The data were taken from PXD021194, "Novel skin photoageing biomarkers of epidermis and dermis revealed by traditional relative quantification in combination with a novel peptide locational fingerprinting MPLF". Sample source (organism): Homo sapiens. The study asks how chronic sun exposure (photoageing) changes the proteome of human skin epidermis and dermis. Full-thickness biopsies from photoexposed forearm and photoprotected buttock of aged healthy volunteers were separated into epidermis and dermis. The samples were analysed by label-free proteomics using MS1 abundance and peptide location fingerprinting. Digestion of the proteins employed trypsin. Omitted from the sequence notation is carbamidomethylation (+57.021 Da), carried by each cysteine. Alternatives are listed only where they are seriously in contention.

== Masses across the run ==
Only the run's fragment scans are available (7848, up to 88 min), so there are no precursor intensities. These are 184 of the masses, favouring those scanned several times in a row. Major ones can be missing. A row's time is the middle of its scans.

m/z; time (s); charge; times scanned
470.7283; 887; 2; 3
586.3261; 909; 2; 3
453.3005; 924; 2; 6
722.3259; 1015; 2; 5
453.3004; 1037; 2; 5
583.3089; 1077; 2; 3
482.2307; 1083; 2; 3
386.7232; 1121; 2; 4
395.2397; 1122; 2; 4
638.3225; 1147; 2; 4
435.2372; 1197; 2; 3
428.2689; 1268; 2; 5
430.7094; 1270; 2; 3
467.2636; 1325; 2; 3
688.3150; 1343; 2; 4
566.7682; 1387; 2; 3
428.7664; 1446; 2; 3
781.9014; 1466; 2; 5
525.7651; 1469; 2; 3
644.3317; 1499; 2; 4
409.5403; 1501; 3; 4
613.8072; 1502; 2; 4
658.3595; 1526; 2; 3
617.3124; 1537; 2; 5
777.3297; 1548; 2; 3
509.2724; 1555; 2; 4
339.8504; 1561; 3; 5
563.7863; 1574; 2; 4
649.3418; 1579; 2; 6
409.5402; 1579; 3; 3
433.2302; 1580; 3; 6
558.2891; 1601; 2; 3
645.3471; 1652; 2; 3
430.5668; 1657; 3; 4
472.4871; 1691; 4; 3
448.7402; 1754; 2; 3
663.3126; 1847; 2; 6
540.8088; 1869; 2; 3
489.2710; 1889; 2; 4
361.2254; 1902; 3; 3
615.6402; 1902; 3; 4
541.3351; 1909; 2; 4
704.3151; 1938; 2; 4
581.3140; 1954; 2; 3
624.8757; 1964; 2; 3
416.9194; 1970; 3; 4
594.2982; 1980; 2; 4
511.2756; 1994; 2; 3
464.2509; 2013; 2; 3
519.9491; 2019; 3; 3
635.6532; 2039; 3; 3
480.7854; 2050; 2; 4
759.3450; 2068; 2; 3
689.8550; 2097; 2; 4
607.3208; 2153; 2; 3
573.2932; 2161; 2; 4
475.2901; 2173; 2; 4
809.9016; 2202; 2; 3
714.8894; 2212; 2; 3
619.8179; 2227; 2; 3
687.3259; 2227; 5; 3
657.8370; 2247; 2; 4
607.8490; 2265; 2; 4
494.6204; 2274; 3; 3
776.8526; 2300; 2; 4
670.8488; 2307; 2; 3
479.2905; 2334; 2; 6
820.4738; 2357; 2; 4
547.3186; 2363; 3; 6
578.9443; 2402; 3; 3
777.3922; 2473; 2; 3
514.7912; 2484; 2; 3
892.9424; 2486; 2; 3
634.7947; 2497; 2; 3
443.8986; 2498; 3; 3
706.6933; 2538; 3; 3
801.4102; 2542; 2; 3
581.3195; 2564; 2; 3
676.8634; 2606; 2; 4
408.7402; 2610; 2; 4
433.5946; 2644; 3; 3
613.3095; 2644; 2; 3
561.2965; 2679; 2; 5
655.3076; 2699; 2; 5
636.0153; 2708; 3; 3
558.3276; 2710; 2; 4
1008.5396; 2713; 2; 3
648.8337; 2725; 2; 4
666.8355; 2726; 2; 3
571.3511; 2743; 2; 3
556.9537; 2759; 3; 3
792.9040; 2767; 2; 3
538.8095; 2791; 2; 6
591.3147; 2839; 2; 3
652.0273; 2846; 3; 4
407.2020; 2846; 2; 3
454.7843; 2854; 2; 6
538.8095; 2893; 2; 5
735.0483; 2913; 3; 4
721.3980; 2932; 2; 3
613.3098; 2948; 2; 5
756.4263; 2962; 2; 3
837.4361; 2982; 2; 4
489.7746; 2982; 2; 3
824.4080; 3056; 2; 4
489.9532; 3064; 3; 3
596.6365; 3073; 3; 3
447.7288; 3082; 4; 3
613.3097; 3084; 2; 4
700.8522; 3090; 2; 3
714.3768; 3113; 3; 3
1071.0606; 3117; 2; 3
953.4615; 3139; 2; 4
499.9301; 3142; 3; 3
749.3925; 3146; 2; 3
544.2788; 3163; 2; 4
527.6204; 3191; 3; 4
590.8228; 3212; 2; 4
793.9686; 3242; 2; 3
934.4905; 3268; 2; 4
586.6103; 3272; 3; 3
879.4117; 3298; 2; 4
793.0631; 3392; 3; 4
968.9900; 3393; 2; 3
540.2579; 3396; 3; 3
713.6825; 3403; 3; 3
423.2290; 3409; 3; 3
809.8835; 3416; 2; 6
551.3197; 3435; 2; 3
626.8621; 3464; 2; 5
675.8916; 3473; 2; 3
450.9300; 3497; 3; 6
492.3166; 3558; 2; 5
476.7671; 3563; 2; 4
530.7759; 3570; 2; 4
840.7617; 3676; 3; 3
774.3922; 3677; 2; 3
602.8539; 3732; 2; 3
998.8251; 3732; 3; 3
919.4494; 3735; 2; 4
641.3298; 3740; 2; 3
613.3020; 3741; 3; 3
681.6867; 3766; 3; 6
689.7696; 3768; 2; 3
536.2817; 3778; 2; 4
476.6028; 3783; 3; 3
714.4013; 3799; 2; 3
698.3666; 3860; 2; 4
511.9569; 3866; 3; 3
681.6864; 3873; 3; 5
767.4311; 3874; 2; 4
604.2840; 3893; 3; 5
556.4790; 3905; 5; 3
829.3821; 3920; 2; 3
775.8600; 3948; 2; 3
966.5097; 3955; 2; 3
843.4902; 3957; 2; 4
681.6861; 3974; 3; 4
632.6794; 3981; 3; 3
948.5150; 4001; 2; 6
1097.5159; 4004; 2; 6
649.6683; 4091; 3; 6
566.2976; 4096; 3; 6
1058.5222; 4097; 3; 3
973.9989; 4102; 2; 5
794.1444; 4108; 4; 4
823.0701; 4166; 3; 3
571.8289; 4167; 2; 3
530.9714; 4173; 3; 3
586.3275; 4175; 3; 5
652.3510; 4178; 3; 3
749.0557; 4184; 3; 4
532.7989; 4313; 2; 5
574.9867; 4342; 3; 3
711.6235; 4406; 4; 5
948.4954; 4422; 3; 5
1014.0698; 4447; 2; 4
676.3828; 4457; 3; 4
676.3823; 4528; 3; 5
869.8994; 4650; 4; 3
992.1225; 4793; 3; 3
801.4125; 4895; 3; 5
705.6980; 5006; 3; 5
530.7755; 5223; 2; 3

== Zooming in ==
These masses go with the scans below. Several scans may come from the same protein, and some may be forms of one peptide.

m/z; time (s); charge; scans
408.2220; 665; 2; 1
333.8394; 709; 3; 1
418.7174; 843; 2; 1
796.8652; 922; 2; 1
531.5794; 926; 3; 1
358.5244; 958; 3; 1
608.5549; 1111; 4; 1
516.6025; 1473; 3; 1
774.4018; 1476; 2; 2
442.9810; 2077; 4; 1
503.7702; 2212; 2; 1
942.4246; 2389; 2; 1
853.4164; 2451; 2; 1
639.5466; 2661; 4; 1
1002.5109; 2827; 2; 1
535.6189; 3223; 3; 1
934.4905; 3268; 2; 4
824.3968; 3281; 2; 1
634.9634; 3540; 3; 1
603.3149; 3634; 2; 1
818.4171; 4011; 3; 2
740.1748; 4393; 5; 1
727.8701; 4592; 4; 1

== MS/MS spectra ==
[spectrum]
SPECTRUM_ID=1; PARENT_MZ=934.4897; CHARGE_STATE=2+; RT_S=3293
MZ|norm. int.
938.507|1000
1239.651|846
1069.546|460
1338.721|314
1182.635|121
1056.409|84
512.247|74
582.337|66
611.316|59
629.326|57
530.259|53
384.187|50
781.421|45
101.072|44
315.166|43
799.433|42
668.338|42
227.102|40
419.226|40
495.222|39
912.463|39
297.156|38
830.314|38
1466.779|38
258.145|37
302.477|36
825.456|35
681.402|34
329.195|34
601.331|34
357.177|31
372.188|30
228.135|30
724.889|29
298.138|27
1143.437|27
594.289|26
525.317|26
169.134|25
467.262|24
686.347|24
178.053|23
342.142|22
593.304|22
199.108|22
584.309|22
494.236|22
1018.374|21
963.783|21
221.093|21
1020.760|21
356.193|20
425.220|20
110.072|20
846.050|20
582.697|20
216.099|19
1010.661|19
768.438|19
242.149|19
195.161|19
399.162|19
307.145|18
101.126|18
Peptide: SGLGSQVGLMP(+15.99)GSVGPVGPR 0.99
Source protein: Collagen alpha-2(V) chain (COL5A2, P05997)
Ions assigned: 938.51 is y10 | 1239.65 is y13 | 1069.55 is y11 | 1338.72 is y14 | 1182.64 is y12 | 512.25 is b6-H2O | 582.34 is y6 | 611.32 is b7-H2O | 629.33 is b7 | 530.26 is b6 | 384.19 is b5-H2O | 781.42 is b9-H2O | 101.07 is immonium Q | 315.17 is b4 | 799.43 is b9 | 668.34 is b8-H2O | 912.46 is b10-H2O | 297.16 is b4-H2O | 1466.78 is y15 | 258.15 is b3 | 825.46 is y9 | 681.40 is y7 | 329.20 is y3 | 601.33 is a7 | 357.18 is int. P(+15.99)GSV | 372.19 is int. GSQV | 228.14 is int. QV | 724.89 is y15-H2O²⁺ | 525.32 is y5 | 686.35 is b8 | 216.10 is int. SQ | 768.44 is y8

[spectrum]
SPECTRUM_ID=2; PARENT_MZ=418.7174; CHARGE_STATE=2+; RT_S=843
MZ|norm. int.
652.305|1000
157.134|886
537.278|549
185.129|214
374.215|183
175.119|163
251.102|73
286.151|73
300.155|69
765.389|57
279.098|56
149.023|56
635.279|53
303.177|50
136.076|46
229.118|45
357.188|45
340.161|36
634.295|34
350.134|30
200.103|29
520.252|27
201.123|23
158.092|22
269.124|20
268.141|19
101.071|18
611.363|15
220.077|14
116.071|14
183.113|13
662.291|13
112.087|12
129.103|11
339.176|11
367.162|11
Peptide: ALDFNTR 0.95
Source protein: SHC-transforming protein 1 (SHC1, P29353)
Ions assigned: 652.31 is y5 | 157.13 is a2 | 537.28 is y4 | 185.13 is b2 | 175.12 is y1 | 300.16 is b3 | 765.39 is y6 | 635.28 is y5-NH3 | 229.12 is int. LD | 634.30 is y5-H2O | 520.25 is y4-NH3 | 201.12 is int. LD-CO | 158.09 is y1-NH3 | 112.09 is immonium R-NH3

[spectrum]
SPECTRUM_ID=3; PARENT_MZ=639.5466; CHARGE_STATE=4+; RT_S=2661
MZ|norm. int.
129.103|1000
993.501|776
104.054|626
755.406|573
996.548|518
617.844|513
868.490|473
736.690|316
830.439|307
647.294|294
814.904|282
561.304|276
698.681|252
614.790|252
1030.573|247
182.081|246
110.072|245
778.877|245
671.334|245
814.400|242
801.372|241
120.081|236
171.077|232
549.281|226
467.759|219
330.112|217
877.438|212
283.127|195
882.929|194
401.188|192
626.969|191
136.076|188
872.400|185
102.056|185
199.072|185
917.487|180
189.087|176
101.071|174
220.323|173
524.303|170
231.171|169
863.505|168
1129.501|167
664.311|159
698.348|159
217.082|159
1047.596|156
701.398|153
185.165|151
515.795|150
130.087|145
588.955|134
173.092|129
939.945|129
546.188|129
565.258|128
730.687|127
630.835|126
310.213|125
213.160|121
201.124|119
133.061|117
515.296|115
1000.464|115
Peptide: ESMDTINHASQLVEQAHDMRDK 0.99
Source protein: Laminin subunit alpha-4 (LAMA4, Q16363)
Ions assigned: 129.10 is y1-H2O | 104.05 is immonium M | 736.69 is y19³⁺ | 814.90 is y14²⁺ M+1 | 698.68 is y18³⁺ M+1 | 614.79 is y10²⁺ | 110.07 is immonium H | 778.88 is y13²⁺ | 671.33 is y11²⁺ | 814.40 is y14²⁺ | 801.37 is y6 | 549.28 is y4 | 330.11 is b3-H2O | 882.93 is y15²⁺ | 401.19 is y6²⁺ | 626.97 is y16³⁺ | 872.40 is y7 | 102.06 is a1 | 199.07 is b2-H2O | 189.09 is a2 | 101.07 is immonium Q | 1129.50 is y9 | 664.31 is y5 | 698.35 is y18³⁺ | 217.08 is b2 | 130.09 is y1-NH3 | 588.96 is y15³⁺ | 939.95 is y16²⁺ | 546.19 is b5-H2O | 565.26 is y9²⁺ | 1000.46 is y8

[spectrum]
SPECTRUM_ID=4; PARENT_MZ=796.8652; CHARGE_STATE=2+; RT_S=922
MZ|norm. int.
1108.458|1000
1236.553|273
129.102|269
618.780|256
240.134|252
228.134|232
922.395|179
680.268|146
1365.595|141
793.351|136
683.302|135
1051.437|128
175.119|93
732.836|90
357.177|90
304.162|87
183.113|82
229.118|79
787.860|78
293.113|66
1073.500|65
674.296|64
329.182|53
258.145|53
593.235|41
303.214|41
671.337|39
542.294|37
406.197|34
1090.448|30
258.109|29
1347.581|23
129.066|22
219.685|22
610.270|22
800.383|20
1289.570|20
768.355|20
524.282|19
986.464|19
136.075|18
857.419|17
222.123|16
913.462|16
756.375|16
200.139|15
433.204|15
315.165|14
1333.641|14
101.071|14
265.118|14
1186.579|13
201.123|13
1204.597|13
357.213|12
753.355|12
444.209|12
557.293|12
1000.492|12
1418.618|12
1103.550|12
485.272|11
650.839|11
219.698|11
Peptide: GAVEKGEELSCEER 0.99
Source protein: 14-3-3 protein sigma (SFN, P31947)
Ions assigned: 1108.46 is y9 | 1236.55 is y10 | 618.78 is y10²⁺ | 240.13 is int. EK-H2O | 228.13 is b3 | 922.40 is y7 | 680.27 is y5 | 1365.60 is y11 | 793.35 is y6 | 683.30 is y11²⁺ | 1051.44 is y8 | 175.12 is y1 | 732.84 is y12²⁺ | 357.18 is b4 | 304.16 is y2 | 183.11 is int. LS-H2O | 229.12 is int. VE | 787.86 is parent-H2O²⁺ | 674.30 is y11-H2O²⁺ | 329.18 is a4 | 258.15 is int. EK | 593.24 is y4 | 671.34 is b7 | 542.29 is b6 | 1090.45 is y9-H2O | 1347.58 is y11-H2O | 129.07 is b2 | 610.27 is y10-NH3²⁺ | 800.38 is b8 | 1289.57 is b12 | 768.36 is y13²⁺ | 524.28 is b6-H2O | 913.46 is b9 | 200.14 is a3 | 433.20 is y3 | 315.17 is int. EKG | 101.07 is a2 | 201.12 is int. LS | 357.21 is int. VEK | 444.21 is int. EKGE | 1000.49 is b10 | 1418.62 is b13 | 485.27 is b5

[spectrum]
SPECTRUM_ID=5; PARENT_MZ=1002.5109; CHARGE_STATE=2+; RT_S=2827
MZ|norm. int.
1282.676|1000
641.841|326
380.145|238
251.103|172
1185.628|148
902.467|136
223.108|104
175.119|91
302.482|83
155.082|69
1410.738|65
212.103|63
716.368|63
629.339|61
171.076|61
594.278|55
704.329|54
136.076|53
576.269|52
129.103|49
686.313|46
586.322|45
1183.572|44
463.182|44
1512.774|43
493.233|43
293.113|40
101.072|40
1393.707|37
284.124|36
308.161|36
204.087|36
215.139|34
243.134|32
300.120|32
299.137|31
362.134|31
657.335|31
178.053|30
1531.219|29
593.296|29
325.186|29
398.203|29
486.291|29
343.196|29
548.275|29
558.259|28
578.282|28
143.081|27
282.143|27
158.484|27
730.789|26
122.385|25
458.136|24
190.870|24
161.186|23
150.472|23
Peptide: KDIETTTISNFHTQVNR 0.50 / something unlisted 0.50
Source protein: Lysine-specific demethylase 9 (RSBN1, Q5VWQ0), if the peptide is right
Ions assigned: 902.47 is b8 | 175.12 is y1 | 101.07 is immonium Q

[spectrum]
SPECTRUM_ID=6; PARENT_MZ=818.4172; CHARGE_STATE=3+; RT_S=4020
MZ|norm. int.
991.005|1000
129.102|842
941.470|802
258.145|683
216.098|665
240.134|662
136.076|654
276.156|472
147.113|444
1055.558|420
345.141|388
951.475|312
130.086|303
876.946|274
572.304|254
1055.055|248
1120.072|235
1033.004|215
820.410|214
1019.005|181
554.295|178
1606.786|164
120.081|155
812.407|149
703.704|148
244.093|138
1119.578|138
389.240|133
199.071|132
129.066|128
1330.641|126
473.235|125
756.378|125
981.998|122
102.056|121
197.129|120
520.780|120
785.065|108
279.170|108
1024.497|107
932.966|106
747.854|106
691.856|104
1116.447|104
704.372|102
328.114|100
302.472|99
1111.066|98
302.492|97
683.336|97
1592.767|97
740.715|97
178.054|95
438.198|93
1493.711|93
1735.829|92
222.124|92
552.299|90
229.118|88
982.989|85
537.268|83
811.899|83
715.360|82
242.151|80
Peptide: TNEKVELQELNDRFANYIEK 0.99
Source protein: Desmin (DES, P17661)
Ions assigned: 991.01 is y16²⁺ | 129.10 is y1-H2O | 941.47 is y15²⁺ | 258.15 is y2-H2O | 216.10 is b2 | 136.08 is immonium Y | 276.16 is y2 | 147.11 is y1 | 1055.56 is y17²⁺ M+1 | 345.14 is b3 | 951.48 is b16²⁺ | 130.09 is y1-NH3 | 876.95 is y14²⁺ | 572.30 is b5 | 1055.06 is y17²⁺ | 1120.07 is y18²⁺ M+1 | 1033.00 is b17²⁺ | 820.41 is y13²⁺ | 554.30 is b5-H2O | 120.08 is immonium F | 812.41 is parent-H2O³⁺ | 703.70 is y17³⁺ | 244.09 is int. NE | 1119.58 is y18²⁺ | 389.24 is y3 | 199.07 is b2-NH3 | 473.24 is b4 | 756.38 is y12²⁺ | 982.00 is y16-H2O²⁺ | 102.06 is immonium E | 520.78 is y8²⁺ | 1024.50 is b17-NH3²⁺ | 932.97 is y15-NH3²⁺ | 691.86 is y11²⁺ | 328.11 is b3-NH3 | 1111.07 is y18-NH3²⁺ | 683.34 is b6-H2O | 552.30 is y4 | 229.12 is int. VE | 811.90 is y13-NH3²⁺ | 242.15 is int. LQ

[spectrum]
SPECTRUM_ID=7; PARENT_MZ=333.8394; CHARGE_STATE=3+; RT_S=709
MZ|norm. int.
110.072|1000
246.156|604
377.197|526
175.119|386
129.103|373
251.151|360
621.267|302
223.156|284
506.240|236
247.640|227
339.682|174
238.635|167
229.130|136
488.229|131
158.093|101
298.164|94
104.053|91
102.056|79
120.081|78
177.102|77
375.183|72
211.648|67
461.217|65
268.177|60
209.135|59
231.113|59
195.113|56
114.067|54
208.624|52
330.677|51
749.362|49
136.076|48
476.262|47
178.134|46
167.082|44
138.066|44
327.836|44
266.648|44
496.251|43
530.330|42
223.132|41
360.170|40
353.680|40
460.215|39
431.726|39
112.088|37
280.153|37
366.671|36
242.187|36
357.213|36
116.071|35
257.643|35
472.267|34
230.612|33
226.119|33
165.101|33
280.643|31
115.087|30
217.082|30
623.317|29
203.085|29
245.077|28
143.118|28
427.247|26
Peptide: HLKDEMAR 0.99
Source protein: Desmin (DES, P17661)
Ions assigned: 110.07 is immonium H | 246.16 is y2 | 377.20 is y3 | 175.12 is y1 | 251.15 is b2 | 621.27 is y5 | 223.16 is a2 | 506.24 is y4 | 247.64 is b4²⁺ | 238.64 is b4-H2O²⁺ | 229.13 is y2-NH3 | 488.23 is y4-H2O | 158.09 is y1-NH3 | 104.05 is immonium M | 102.06 is immonium E | 375.18 is y6²⁺ | 749.36 is y6 | 476.26 is b4-H2O | 327.84 is parent-H2O³⁺ | 360.17 is y3-NH3 | 431.73 is y7²⁺ | 112.09 is immonium R-NH3 | 366.67 is y6-NH3²⁺ | 242.19 is int. LK | 357.21 is int. LKD | 217.08 is int. DE-CO | 623.32 is b5 | 203.09 is int. MA | 245.08 is int. DE

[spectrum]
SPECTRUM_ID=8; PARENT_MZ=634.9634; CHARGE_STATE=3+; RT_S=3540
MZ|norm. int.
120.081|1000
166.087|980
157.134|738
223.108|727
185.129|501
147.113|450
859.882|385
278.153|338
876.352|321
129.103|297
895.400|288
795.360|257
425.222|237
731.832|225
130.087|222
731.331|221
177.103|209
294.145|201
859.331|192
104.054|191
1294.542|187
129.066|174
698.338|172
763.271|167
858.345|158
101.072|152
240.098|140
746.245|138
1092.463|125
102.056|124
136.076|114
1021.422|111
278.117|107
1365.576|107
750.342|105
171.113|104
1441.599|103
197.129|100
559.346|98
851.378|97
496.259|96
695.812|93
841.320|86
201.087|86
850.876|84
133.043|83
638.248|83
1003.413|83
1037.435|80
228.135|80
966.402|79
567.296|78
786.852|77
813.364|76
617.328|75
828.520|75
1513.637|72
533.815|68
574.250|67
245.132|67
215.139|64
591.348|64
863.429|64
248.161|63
Peptide: LAEQAERYEDMAAFMK 0.99
Source protein: 14-3-3 protein sigma (SFN, P31947)
Ions assigned: 120.08 is immonium F | 157.13 is a2 | 185.13 is b2 | 147.11 is y1 | 859.88 is y14²⁺ | 278.15 is y2 | 129.10 is y1-H2O | 895.40 is y15²⁺ | 795.36 is y13²⁺ | 425.22 is y3 | 731.83 is y12²⁺ M+1 | 130.09 is y1-NH3 | 731.33 is y12²⁺ | 104.05 is immonium M | 698.34 is y6 | 101.07 is immonium Q | 102.06 is immonium E | 136.08 is immonium Y | 851.38 is y14-H2O²⁺ M+1 | 496.26 is y4 | 695.81 is y11²⁺ | 201.09 is int. AE | 850.88 is y14-H2O²⁺ | 567.30 is y5 | 786.85 is y13-NH3²⁺ | 813.36 is y7

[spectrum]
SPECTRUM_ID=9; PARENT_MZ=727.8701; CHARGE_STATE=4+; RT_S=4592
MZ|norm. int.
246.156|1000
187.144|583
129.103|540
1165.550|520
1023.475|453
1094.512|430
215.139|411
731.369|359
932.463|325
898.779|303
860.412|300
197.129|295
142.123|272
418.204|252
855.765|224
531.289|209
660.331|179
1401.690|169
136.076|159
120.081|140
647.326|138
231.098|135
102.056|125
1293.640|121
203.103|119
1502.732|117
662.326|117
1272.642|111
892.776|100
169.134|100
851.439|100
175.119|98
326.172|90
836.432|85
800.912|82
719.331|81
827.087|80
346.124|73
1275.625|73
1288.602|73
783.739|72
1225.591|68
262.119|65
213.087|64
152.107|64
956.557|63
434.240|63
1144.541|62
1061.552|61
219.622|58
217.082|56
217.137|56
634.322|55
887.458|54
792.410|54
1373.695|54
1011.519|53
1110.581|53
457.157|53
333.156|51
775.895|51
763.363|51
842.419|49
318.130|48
Peptide: ITESEEVVSREVSGIKAAYEAELGDAR 0.99
Source protein: Prelamin-A/C (LMNA, P02545)
Ions assigned: 246.16 is y2 | 187.14 is a2 | 1165.55 is y11 | 1023.48 is y9 | 1094.51 is y10 | 215.14 is b2 | 731.37 is y7 | 932.46 is y26³⁺ | 898.78 is y25³⁺ | 860.41 is y8 | 197.13 is b2-H2O | 418.20 is y4 | 855.77 is y24³⁺ | 531.29 is y5 | 660.33 is y6 | 136.08 is immonium Y | 647.33 is y12²⁺ | 231.10 is int. TE | 102.06 is immonium E | 1293.64 is y12 | 203.10 is int. TE-CO | 1502.73 is b14 | 175.12 is y1 | 326.17 is b3-H2O | 346.12 is int. ESE | 1275.63 is y12-H2O | 783.74 is y22³⁺ | 213.09 is int. TE-H2O | 434.24 is int. KAAY | 217.08 is int. ES | 1011.52 is y19²⁺ | 1110.58 is y21²⁺ | 775.90 is y15²⁺ | 318.13 is int. TES

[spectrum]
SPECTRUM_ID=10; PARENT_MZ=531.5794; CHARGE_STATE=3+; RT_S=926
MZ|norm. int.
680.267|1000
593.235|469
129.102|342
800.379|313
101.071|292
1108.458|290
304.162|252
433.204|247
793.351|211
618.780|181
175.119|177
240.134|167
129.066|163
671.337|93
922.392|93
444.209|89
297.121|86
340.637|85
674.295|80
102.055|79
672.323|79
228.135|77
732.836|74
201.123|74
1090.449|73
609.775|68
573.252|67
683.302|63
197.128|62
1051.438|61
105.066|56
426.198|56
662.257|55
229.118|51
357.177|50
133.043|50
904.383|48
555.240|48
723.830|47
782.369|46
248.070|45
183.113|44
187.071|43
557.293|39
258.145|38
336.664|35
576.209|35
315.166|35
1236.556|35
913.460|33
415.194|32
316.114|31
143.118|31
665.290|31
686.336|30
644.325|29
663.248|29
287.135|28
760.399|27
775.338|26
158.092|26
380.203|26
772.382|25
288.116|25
Same neutral mass as scan 4, at another charge and at about the same time. Shared peaks include that scan's y6, y7, y8, y9, y10, y10²⁺, y11²⁺ and y12²⁺.
Peptide: GAVEKGEELSCEER 0.99
Source protein: 14-3-3 protein sigma (SFN, P31947)
Ions assigned: 680.27 is y5 | 593.24 is y4 | 800.38 is b8 | 101.07 is a2 | 1108.46 is y9 | 304.16 is y2 | 433.20 is y3 | 793.35 is y6 | 618.78 is y10²⁺ | 175.12 is y1 | 240.13 is int. EK-H2O | 129.07 is b2 | 671.34 is b7 | 922.39 is y7 | 444.21 is int. EKGE | 297.12 is y4²⁺ | 340.64 is y5²⁺ | 674.30 is y11-H2O²⁺ | 102.06 is immonium E | 228.14 is b3 | 732.84 is y12²⁺ | 201.12 is int. LS | 1090.45 is y9-H2O | 609.78 is y10-H2O²⁺ | 683.30 is y11²⁺ | 1051.44 is y8 | 662.26 is y5-H2O | 229.12 is int. VE | 357.18 is b4 | 133.04 is immonium C(cam) | 904.38 is y7-H2O | 723.83 is y12-H2O²⁺ | 782.37 is b8-H2O | 248.07 is int. SC | 183.11 is int. LS-H2O | 187.07 is int. GE | 258.15 is int. EK | 576.21 is y4-NH3 | 315.17 is int. EKG | 1236.56 is y10 | 913.46 is b9 | 415.19 is y3-H2O | 316.11 is int. GEE | 287.14 is y2-NH3 | 775.34 is y6-H2O | 158.09 is y1-NH3 | 772.38 is a8 | 288.12 is y4-H2O²⁺

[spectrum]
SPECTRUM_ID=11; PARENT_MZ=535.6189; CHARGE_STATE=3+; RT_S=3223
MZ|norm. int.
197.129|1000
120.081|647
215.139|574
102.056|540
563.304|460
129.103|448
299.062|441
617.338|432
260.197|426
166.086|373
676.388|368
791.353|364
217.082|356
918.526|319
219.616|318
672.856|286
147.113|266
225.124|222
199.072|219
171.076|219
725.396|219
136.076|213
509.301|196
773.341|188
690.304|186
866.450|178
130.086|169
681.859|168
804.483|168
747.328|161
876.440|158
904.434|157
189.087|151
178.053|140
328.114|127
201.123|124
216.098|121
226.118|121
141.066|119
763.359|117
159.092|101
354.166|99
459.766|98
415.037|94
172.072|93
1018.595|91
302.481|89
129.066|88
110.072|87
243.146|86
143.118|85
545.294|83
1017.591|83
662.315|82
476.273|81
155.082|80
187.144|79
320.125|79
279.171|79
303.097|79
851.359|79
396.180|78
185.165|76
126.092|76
Peptide: ELESEVNKLSSELK 0.99
Source protein: Fibroleukin (FGL2, Q14314)
Ions assigned: 215.14 is a2 | 102.06 is a1 | 563.30 is y5 | 129.10 is y1-H2O | 617.34 is y11²⁺ | 260.20 is y2 | 676.39 is y6 | 918.53 is y8 | 672.86 is y12-H2O²⁺ | 147.11 is y1 | 225.12 is b2-H2O | 509.30 is y9²⁺ | 130.09 is y1-NH3 | 681.86 is y12²⁺ | 804.48 is y7 | 354.17 is b3-H2O | 459.77 is y8²⁺ | 1018.60 is y9 M+1 | 545.29 is y5-H2O | 1017.59 is y9 | 476.27 is y4

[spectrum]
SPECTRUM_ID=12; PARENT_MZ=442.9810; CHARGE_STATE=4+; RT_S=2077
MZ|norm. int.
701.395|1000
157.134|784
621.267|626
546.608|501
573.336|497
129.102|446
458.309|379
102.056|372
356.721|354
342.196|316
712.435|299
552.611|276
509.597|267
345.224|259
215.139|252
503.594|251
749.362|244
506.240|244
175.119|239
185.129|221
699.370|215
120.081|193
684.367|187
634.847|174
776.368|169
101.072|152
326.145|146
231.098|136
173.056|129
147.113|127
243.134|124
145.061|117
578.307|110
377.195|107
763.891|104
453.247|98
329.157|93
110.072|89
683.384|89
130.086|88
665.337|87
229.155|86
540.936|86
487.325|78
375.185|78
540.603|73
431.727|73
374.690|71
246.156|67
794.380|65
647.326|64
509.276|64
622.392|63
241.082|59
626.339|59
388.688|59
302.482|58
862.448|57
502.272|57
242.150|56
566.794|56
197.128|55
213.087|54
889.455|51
Against scan 7, this peptide measures about 769.40 Da heavier. Shared peaks include scan 7's y1, y2, y3, y4, y5, y6, y6²⁺ and y7²⁺.
Peptide: LEEEIRHLKDEMAR 0.99
Source protein: Desmin (DES, P17661)
Ions assigned: 621.27 is y5 | 102.06 is immonium E | 552.61 is y13³⁺ | 509.60 is y12³⁺ | 215.14 is a2 | 749.36 is y6 | 506.24 is y4 | 175.12 is y1 | 699.37 is y11²⁺ | 634.85 is y10²⁺ | 243.13 is b2 | 578.31 is y9²⁺ | 377.20 is y3 | 763.89 is y12²⁺ | 110.07 is immonium H | 375.19 is y6²⁺ | 431.73 is y7²⁺ | 246.16 is y2 | 626.34 is y10-NH3²⁺ | 862.45 is y7 | 889.46 is b7-H2O

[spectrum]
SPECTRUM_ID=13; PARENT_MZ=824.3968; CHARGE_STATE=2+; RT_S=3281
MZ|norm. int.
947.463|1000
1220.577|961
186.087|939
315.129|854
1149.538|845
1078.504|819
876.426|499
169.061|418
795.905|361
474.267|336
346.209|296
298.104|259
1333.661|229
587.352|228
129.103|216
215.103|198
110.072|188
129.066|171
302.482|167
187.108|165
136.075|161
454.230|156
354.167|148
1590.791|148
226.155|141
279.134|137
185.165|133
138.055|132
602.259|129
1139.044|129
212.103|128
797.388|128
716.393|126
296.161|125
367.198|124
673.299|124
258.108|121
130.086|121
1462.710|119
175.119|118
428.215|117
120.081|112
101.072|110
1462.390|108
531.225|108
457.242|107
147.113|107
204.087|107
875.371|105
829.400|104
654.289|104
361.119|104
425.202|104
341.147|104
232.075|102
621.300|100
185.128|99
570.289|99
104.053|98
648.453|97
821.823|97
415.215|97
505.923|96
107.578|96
Peptide: GQELAAMACELQAQK 0.99
Source protein: Periplakin (PPL, O60437)
Ions assigned: 947.46 is y8 | 1220.58 is y11 | 186.09 is b2 | 315.13 is b3 | 1149.54 is y10 | 1078.50 is y9 | 876.43 is y7 | 169.06 is b2-NH3 | 474.27 is y4 | 346.21 is y3 | 298.10 is b3-NH3 | 1333.66 is y12 | 587.35 is y5 | 129.10 is y1-H2O | 716.39 is y6 | 258.11 is int. QE | 130.09 is y1-NH3 | 1462.71 is y13 | 428.22 is b4 | 101.07 is immonium Q | 531.23 is int. CELQ | 457.24 is y4-NH3 | 147.11 is y1 | 361.12 is int. ACE | 232.08 is int. AC | 185.13 is int. LA | 570.29 is b6 | 104.05 is immonium M

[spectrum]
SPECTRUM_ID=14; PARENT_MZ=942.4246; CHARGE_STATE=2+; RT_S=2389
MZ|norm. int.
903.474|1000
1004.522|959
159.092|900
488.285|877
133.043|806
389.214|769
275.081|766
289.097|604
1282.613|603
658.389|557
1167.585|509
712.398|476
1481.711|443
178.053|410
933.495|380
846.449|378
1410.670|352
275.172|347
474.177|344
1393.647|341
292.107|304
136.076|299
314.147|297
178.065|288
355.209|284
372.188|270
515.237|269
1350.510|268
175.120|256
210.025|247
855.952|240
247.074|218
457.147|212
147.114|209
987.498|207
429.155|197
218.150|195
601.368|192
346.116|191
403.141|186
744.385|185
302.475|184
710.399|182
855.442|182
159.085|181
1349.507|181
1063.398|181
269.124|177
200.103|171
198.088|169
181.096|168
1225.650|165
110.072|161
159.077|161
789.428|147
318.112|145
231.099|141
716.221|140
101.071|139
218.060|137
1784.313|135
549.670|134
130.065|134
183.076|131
Peptide: GGCQAQDYTGGMGIVNGAK 0.99
Source protein: Adipocyte enhancer-binding protein 1 (AEBP1, Q8IUX7)
Ions assigned: 903.47 is y10 | 1004.52 is y11 | 488.29 is y5 | 133.04 is immonium C(cam) | 389.21 is y4 | 275.08 is b3 | 289.10 is int. CQ | 1282.61 is y13 | 658.39 is y7 | 1167.59 is y12 | 1481.71 is y15 | 846.45 is y9 | 1410.67 is y14 | 275.17 is y3 | 474.18 is b5 | 1393.65 is y14-NH3 | 136.08 is immonium Y | 372.19 is y4-NH3 | 457.15 is b5-NH3 | 147.11 is y1 | 987.50 is y11-NH3 | 218.15 is y2 | 601.37 is y6 | 346.12 is int. GCQ | 403.14 is b4 | 200.10 is int. QA | 159.08 is int. TG | 789.43 is y8 | 101.07 is immonium Q | 218.06 is int. GC

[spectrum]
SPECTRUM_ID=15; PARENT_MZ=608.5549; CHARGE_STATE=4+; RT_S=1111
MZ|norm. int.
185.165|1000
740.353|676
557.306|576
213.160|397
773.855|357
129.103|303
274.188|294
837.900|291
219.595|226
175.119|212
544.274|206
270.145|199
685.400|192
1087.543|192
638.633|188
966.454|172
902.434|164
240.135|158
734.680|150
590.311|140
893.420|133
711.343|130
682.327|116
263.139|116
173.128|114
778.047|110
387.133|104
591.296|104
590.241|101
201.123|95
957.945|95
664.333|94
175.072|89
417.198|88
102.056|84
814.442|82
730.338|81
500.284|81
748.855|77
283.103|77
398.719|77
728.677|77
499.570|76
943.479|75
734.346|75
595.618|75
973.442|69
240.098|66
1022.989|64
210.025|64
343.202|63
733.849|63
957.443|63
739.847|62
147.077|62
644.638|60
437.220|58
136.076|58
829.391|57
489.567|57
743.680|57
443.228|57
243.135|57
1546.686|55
Peptide: VLSSIEQKSNEEGSEEKGPEVR 0.99
Source protein: 14-3-3 protein sigma (SFN, P31947)
Ions assigned: 185.17 is a2 | 740.35 is y20³⁺ | 557.31 is y5 | 213.16 is b2 | 773.86 is y14²⁺ | 274.19 is y2 | 837.90 is y15²⁺ | 175.12 is y1 | 544.27 is y10²⁺ | 685.40 is y6 | 1087.54 is y10 | 966.45 is b18²⁺ | 893.42 is y16-NH3²⁺ | 711.34 is y19³⁺ | 682.33 is y18³⁺ | 173.13 is int. LS-CO | 778.05 is y21³⁺ | 201.12 is int. LS | 957.95 is b18-NH3²⁺ | 175.07 is int. SS | 417.20 is int. SSIE | 102.06 is immonium E | 814.44 is y7 | 730.34 is y13²⁺ | 500.28 is y4 | 398.72 is y7-H2O²⁺ | 943.48 is y8 | 1022.99 is y18²⁺ | 343.20 is y6²⁺ | 147.08 is int. SS-CO | 644.64 is b18³⁺ | 829.39 is y15-NH3²⁺ | 243.14 is int. IE | 1546.69 is y14

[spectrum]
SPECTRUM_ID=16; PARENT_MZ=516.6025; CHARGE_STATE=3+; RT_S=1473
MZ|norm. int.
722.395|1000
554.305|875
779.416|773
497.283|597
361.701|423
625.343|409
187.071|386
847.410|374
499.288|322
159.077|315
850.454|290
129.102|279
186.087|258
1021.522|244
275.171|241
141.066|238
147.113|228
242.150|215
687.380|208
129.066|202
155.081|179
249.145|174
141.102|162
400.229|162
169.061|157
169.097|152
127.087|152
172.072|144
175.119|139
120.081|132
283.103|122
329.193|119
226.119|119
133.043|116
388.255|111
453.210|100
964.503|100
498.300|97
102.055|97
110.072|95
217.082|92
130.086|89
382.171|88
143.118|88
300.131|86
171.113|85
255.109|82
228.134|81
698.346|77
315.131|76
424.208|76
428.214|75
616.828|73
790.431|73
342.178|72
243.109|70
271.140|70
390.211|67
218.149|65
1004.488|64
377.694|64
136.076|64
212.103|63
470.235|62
Peptide: GEIGAVGNAGPAGPAGPR 0.99
Source protein: Collagen alpha-2(I) chain (COL1A2, P08123)
Ions assigned: 722.40 is y8 | 554.31 is y6 | 779.42 is y9 | 497.28 is y5 | 361.70 is y8²⁺ | 625.34 is y7 | 187.07 is b2 | 159.08 is a2 | 850.45 is y10 | 186.09 is int. NA | 1021.52 is y12 | 242.15 is int. IGA | 129.07 is int. GA | 155.08 is int. GP | 249.15 is y5²⁺ | 141.10 is int. PA-CO | 400.23 is y4 | 169.06 is b2-H2O | 169.10 is int. PA | 127.09 is int. GP-CO | 172.07 is int. GN | 175.12 is y1 | 329.19 is y3 | 226.12 is int. AGP | 964.50 is y11 | 102.06 is immonium E | 143.12 is int. IG-CO | 300.13 is int. GNAG | 171.11 is int. IG | 228.13 is int. GAV | 698.35 is b8 | 428.21 is b5 | 342.18 is int. AVGN | 243.11 is int. GNA | 271.14 is int. VGN | 390.21 is y9²⁺ | 1004.49 is y12-NH3

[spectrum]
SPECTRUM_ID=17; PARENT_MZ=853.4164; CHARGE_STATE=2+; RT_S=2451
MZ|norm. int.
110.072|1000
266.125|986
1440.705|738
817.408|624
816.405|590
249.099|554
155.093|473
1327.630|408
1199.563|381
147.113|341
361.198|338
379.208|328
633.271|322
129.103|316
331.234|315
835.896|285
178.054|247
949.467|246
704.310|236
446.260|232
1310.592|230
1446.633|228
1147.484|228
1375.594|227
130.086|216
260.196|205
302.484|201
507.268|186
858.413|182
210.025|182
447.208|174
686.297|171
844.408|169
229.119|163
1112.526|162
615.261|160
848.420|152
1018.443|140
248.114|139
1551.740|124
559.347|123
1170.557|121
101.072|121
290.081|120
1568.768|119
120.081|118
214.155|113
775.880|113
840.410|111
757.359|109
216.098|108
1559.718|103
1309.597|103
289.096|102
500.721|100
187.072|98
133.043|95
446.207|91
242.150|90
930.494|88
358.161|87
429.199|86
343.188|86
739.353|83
Peptide: HQIQSYTCEIDALK 0.99
Source protein: Desmin (DES, P17661)
Ions assigned: 110.07 is immonium H | 266.13 is b2 | 1440.71 is y12 | 249.10 is b2-NH3 | 1327.63 is y11 | 1199.56 is y10 | 147.11 is y1 | 361.20 is b3-H2O | 379.21 is b3 | 129.10 is y1-H2O | 331.23 is y3 | 949.47 is y8 | 446.26 is y4 | 1310.59 is y11-NH3 | 1446.63 is b12 | 1147.48 is b9 | 1375.59 is b11 | 130.09 is y1-NH3 | 260.20 is y2 | 507.27 is b4 | 858.41 is b7 | 844.41 is parent-H2O²⁺ | 229.12 is int. ID | 1112.53 is y9 | 848.42 is y7 | 1018.44 is b8 | 248.11 is b2-H2O | 1551.74 is y13-NH3 | 559.35 is y5 | 101.07 is immonium Q | 290.08 is int. CE | 1568.77 is y13 | 214.16 is int. QI-CO | 775.88 is y13-H2O²⁺ | 757.36 is b6 | 216.10 is int. QS | 1559.72 is b13 | 500.72 is b8-H2O²⁺ | 187.07 is int. DA | 133.04 is immonium C(cam) | 242.15 is int. QI | 358.16 is int. EID | 429.20 is int. EIDA | 739.35 is b6-H2O

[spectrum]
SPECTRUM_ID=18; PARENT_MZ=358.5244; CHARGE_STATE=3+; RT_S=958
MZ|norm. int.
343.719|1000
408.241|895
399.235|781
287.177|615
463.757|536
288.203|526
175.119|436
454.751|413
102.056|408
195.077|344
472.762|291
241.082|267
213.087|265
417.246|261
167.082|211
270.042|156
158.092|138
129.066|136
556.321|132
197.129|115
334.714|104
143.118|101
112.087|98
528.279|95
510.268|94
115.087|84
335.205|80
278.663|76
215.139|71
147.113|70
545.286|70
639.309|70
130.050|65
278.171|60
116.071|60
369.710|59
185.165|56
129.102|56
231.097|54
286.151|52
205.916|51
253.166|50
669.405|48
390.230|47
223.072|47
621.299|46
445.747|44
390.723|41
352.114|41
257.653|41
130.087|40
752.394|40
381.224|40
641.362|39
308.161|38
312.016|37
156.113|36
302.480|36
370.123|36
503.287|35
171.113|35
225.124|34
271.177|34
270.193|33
Peptide: EEELRELR 0.99
Source protein: Desmin (DES, P17661) (or a close relative)
Ions assigned: 343.72 is y5²⁺ | 408.24 is y6²⁺ | 399.24 is y3-H2O | 287.18 is y4²⁺ | 463.76 is y7-H2O²⁺ | 288.20 is y2 | 175.12 is y1 | 102.06 is a1 | 472.76 is y7²⁺ | 241.08 is b2-H2O | 417.25 is y3 | 158.09 is y1-NH3 | 556.32 is y4-NH3 | 334.71 is y5-H2O²⁺ | 112.09 is immonium R-NH3 | 528.28 is int. EELR | 335.21 is y5-NH3²⁺ | 278.66 is y4-NH3²⁺ | 639.31 is b5-H2O | 278.17 is y4-H2O²⁺ | 231.10 is a2 | 286.15 is int. RE | 669.41 is y5-NH3 | 370.12 is b3-H2O | 271.18 is y2-NH3 | 270.19 is y2-H2O

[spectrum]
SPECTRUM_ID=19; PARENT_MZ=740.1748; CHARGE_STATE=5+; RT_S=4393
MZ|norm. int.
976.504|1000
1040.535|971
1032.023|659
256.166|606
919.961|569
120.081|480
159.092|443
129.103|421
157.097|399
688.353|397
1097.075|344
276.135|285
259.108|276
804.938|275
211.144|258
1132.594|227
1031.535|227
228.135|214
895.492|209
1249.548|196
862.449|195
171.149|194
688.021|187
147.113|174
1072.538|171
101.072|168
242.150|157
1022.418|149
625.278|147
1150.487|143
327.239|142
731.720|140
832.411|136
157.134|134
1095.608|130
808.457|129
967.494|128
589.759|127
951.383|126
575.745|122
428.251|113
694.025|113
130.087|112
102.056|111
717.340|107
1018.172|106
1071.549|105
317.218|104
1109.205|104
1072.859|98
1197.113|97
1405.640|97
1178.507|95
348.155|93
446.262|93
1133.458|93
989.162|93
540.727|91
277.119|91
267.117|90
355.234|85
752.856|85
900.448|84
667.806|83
Peptide: VGVVQYSHEGTFEAIQLDDERIDSLSSFKEAVK 0.99
Source protein: Collagen alpha-2(VI) chain (COL6A2, P12110)
Ions assigned: 976.50 is y17²⁺ | 1040.54 is y18²⁺ | 1032.02 is y18-NH3²⁺ | 256.17 is b3 | 919.96 is y16²⁺ | 120.08 is immonium F | 129.10 is a2 | 157.10 is b2 | 1097.08 is y19²⁺ | 259.11 is int. FE-H2O | 804.94 is y14²⁺ | 1132.59 is y20²⁺ | 1031.54 is y18-H2O²⁺ | 228.14 is int. VQ | 895.49 is y8 | 862.45 is y15²⁺ | 147.11 is y1 | 101.07 is immonium Q | 242.15 is int. IQ | 327.24 is a4 | 731.72 is y19³⁺ | 1095.61 is y10 | 808.46 is y7 | 967.49 is y17-H2O²⁺ | 428.25 is y4-H2O | 694.03 is y18³⁺ | 130.09 is y1-NH3 | 102.06 is immonium E | 717.34 is b13²⁺ | 317.22 is y3 | 1197.11 is y21²⁺ | 348.16 is int. FEA | 446.26 is y4 | 277.12 is int. FE | 355.23 is b4 | 752.86 is b14²⁺

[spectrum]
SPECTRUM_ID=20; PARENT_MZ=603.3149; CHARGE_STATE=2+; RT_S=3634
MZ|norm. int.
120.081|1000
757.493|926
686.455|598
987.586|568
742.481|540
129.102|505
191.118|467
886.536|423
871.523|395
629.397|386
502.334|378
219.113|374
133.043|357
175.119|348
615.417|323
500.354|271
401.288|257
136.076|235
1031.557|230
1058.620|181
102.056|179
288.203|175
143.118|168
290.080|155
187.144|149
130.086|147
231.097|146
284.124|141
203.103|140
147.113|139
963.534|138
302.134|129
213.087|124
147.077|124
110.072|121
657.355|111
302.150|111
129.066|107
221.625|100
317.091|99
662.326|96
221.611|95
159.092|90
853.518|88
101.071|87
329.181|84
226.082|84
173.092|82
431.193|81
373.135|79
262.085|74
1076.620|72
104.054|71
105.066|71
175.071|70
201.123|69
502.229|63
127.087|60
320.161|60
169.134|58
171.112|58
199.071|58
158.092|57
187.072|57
Peptide: SSCELEVLLR 0.99
Source protein: TRIO and F-actin-binding protein (TRIOBP, Q9H2D6)
Ions assigned: 742.48 is y6 | 871.52 is y7 | 629.40 is y5 | 133.04 is immonium C(cam) | 175.12 is y1 | 500.35 is y4 | 401.29 is y3 | 1031.56 is y8 | 102.06 is immonium E | 288.20 is y2 | 147.08 is a2 | 317.09 is b3-H2O | 853.52 is y7-H2O | 175.07 is b2 | 158.09 is y1-NH3
Probable second peptide in the scan: FATEAAITILR/2 at m/z 603.35, with 219.11 is b2 | 320.16 is b3 | 502.33 is y4 | 615.42 is y5 | 686.46 is y6 | 757.49 is y7 | 886.54 is y8 | 987.59 is y9 | 1058.62 is y10

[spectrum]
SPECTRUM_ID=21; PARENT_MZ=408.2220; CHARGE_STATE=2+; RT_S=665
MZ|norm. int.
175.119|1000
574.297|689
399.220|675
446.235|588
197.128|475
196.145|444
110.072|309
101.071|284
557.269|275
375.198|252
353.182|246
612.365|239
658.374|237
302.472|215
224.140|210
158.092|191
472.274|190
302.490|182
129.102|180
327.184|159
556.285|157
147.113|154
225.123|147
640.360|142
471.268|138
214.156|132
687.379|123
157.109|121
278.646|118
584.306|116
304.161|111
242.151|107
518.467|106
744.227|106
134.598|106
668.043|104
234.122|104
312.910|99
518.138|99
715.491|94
Peptide: QLQAAER 0.99
Source protein: Laminin subunit alpha-4 (LAMA4, Q16363)
Ions assigned: 175.12 is y1 | 574.30 is y5 | 399.22 is parent-H2O²⁺ | 446.24 is y4 | 101.07 is a1 | 557.27 is y5-NH3 | 375.20 is y3 | 353.18 is b3-NH3 | 224.14 is b2-H2O | 158.09 is y1-NH3 | 556.29 is y5-H2O | 225.12 is b2-NH3 | 214.16 is a2 | 687.38 is y6 | 157.11 is y1-H2O | 278.65 is y5-H2O²⁺ | 304.16 is y2 | 242.15 is b2

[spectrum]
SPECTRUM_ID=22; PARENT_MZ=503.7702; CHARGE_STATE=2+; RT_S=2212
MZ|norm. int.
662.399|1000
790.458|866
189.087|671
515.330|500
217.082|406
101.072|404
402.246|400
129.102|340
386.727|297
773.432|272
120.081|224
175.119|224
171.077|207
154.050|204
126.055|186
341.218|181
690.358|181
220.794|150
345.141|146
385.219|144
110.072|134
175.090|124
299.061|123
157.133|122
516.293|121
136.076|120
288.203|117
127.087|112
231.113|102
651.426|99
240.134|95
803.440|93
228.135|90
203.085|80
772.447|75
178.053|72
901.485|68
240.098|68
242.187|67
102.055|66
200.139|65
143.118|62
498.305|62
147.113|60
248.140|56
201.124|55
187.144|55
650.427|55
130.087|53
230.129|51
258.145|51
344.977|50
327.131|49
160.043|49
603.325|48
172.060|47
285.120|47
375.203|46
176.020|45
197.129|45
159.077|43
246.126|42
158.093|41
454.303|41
Peptide: SEQFINLR 0.99
Source protein: Calpain-1 catalytic subunit (CAPN1, P07384)
Ions assigned: 662.40 is y5 | 790.46 is y6 | 189.09 is a2 | 515.33 is y4 | 217.08 is b2 | 101.07 is immonium Q | 402.25 is y3 | 773.43 is y6-NH3 | 120.08 is immonium F | 175.12 is y1 | 341.22 is int. INL | 345.14 is b3 | 385.22 is y3-NH3 | 288.20 is y2 | 228.14 is int. IN | 901.49 is y7-H2O | 102.06 is immonium E | 200.14 is int. IN-CO | 498.31 is y4-NH3 | 327.13 is b3-H2O | 375.20 is int. FIN | 158.09 is y1-NH3
Probable second peptide in the scan: AMISSPPFR/2 at m/z 503.26, with 203.09 is b2 | 516.29 is y4 | 603.33 is y5 | 690.36 is y6 | 803.44 is y7

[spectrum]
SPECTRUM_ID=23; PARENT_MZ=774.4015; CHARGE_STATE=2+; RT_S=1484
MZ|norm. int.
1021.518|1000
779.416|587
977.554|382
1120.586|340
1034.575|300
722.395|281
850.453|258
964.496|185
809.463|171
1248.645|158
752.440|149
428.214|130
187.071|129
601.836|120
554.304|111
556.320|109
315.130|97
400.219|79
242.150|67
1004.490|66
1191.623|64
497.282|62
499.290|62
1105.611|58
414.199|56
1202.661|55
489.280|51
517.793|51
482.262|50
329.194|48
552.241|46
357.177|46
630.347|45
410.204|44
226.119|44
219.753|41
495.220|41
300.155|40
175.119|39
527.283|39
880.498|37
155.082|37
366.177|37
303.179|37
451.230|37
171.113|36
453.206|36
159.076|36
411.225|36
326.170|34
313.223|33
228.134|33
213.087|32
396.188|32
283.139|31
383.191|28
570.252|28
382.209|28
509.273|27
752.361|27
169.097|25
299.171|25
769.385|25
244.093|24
The same neutral mass as scan 16, at another charge and at about the same time. Recurring here: that scan's y3, y5, y6, y8, y9, y10, y11 and y12.
Peptide: GEIGAVGNAGPAGPAGPR 0.99
Source protein: Collagen alpha-2(I) chain (COL1A2, P08123)
Ions assigned: 1021.52 is y12 | 779.42 is y9 | 1120.59 is y13 | 722.40 is y8 | 850.45 is y10 | 964.50 is y11 | 1248.65 is y15 | 428.21 is b5 | 187.07 is b2 | 554.30 is y6 | 400.22 is a5 | 242.15 is int. IGA | 1004.49 is y12-NH3 | 1191.62 is y14 | 497.28 is y5 | 499.29 is a6 | 329.19 is y3 | 357.18 is b4 | 410.20 is b5-H2O | 226.12 is int. AGP | 300.16 is b3 | 175.12 is y1 | 527.28 is b6 | 155.08 is int. GP | 451.23 is int. PAGPAG | 171.11 is int. IG | 159.08 is a2 | 228.13 is int. GAV | 283.14 is int. GPAG | 509.27 is b6-H2O | 752.36 is b9-NH3 | 169.10 is int. PA | 769.39 is b9

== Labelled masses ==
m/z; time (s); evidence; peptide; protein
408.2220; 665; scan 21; QLQAAER; LAMA4
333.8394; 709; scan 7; HLKDEMAR; DES
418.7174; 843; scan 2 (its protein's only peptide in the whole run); ALDFNTR; SHC1 (rests on one peptide)
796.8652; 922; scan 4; GAVEKGEELSCEER; SFN
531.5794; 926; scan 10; GAVEKGEELSCEER; SFN
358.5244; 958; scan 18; EEELRELR; DES (or a close relative)
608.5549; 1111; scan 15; VLSSIEQKSNEEGSEEKGPEVR; SFN
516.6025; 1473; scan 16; GEIGAVGNAGPAGPAGPR; COL1A2
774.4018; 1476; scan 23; GEIGAVGNAGPAGPAGPR; COL1A2
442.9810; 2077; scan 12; LEEEIRHLKDEMAR; DES
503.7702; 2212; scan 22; SEQFINLR; CAPN1
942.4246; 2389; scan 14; GGCQAQDYTGGMGIVNGAK; AEBP1
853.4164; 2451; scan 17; HQIQSYTCEIDALK; DES
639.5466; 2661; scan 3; ESMDTINHASQLVEQAHDMRDK; LAMA4
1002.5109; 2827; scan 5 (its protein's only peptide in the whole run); KDIETTTISNFHTQVNR (only a guess); RSBN1, if the peptide is right (rests on one peptide)
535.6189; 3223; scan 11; ELESEVNKLSSELK; FGL2
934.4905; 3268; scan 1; SGLGSQVGLMP(+15.99)GSVGPVGPR; COL5A2
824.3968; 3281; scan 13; GQELAAMACELQAQK; PPL
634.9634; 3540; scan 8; LAEQAERYEDMAAFMK; SFN
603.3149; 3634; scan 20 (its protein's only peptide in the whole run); SSCELEVLLR; TRIOBP (rests on one peptide)
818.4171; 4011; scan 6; TNEKVELQELNDRFANYIEK; DES
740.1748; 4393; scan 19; VGVVQYSHEGTFEAIQLDDERIDSLSSFKEAVK; COL6A2
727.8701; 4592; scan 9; ITESEEVVSREVSGIKAAYEAELGDAR; LMNA

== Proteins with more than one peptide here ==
- Scans 3 and 21: 2 peptides of Laminin subunit alpha-4 (LAMA4, Q16363). These scans cover residues 373-394 and 718-724 of its 1823 residues.
- Scans 4, 8, 10 and 15: 3 peptides of 14-3-3 protein sigma (SFN, P31947). These scans cover residues 12-41 and 61-82 of its 248 residues.
- Scans 6, 7, 12, 17 and 18: 5 peptides of Desmin (DES, P17661). These scans cover residues 106-125, 156-163, 326-339 and 370-383 of its 470 residues. 1 of the peptides could also come from a close relative.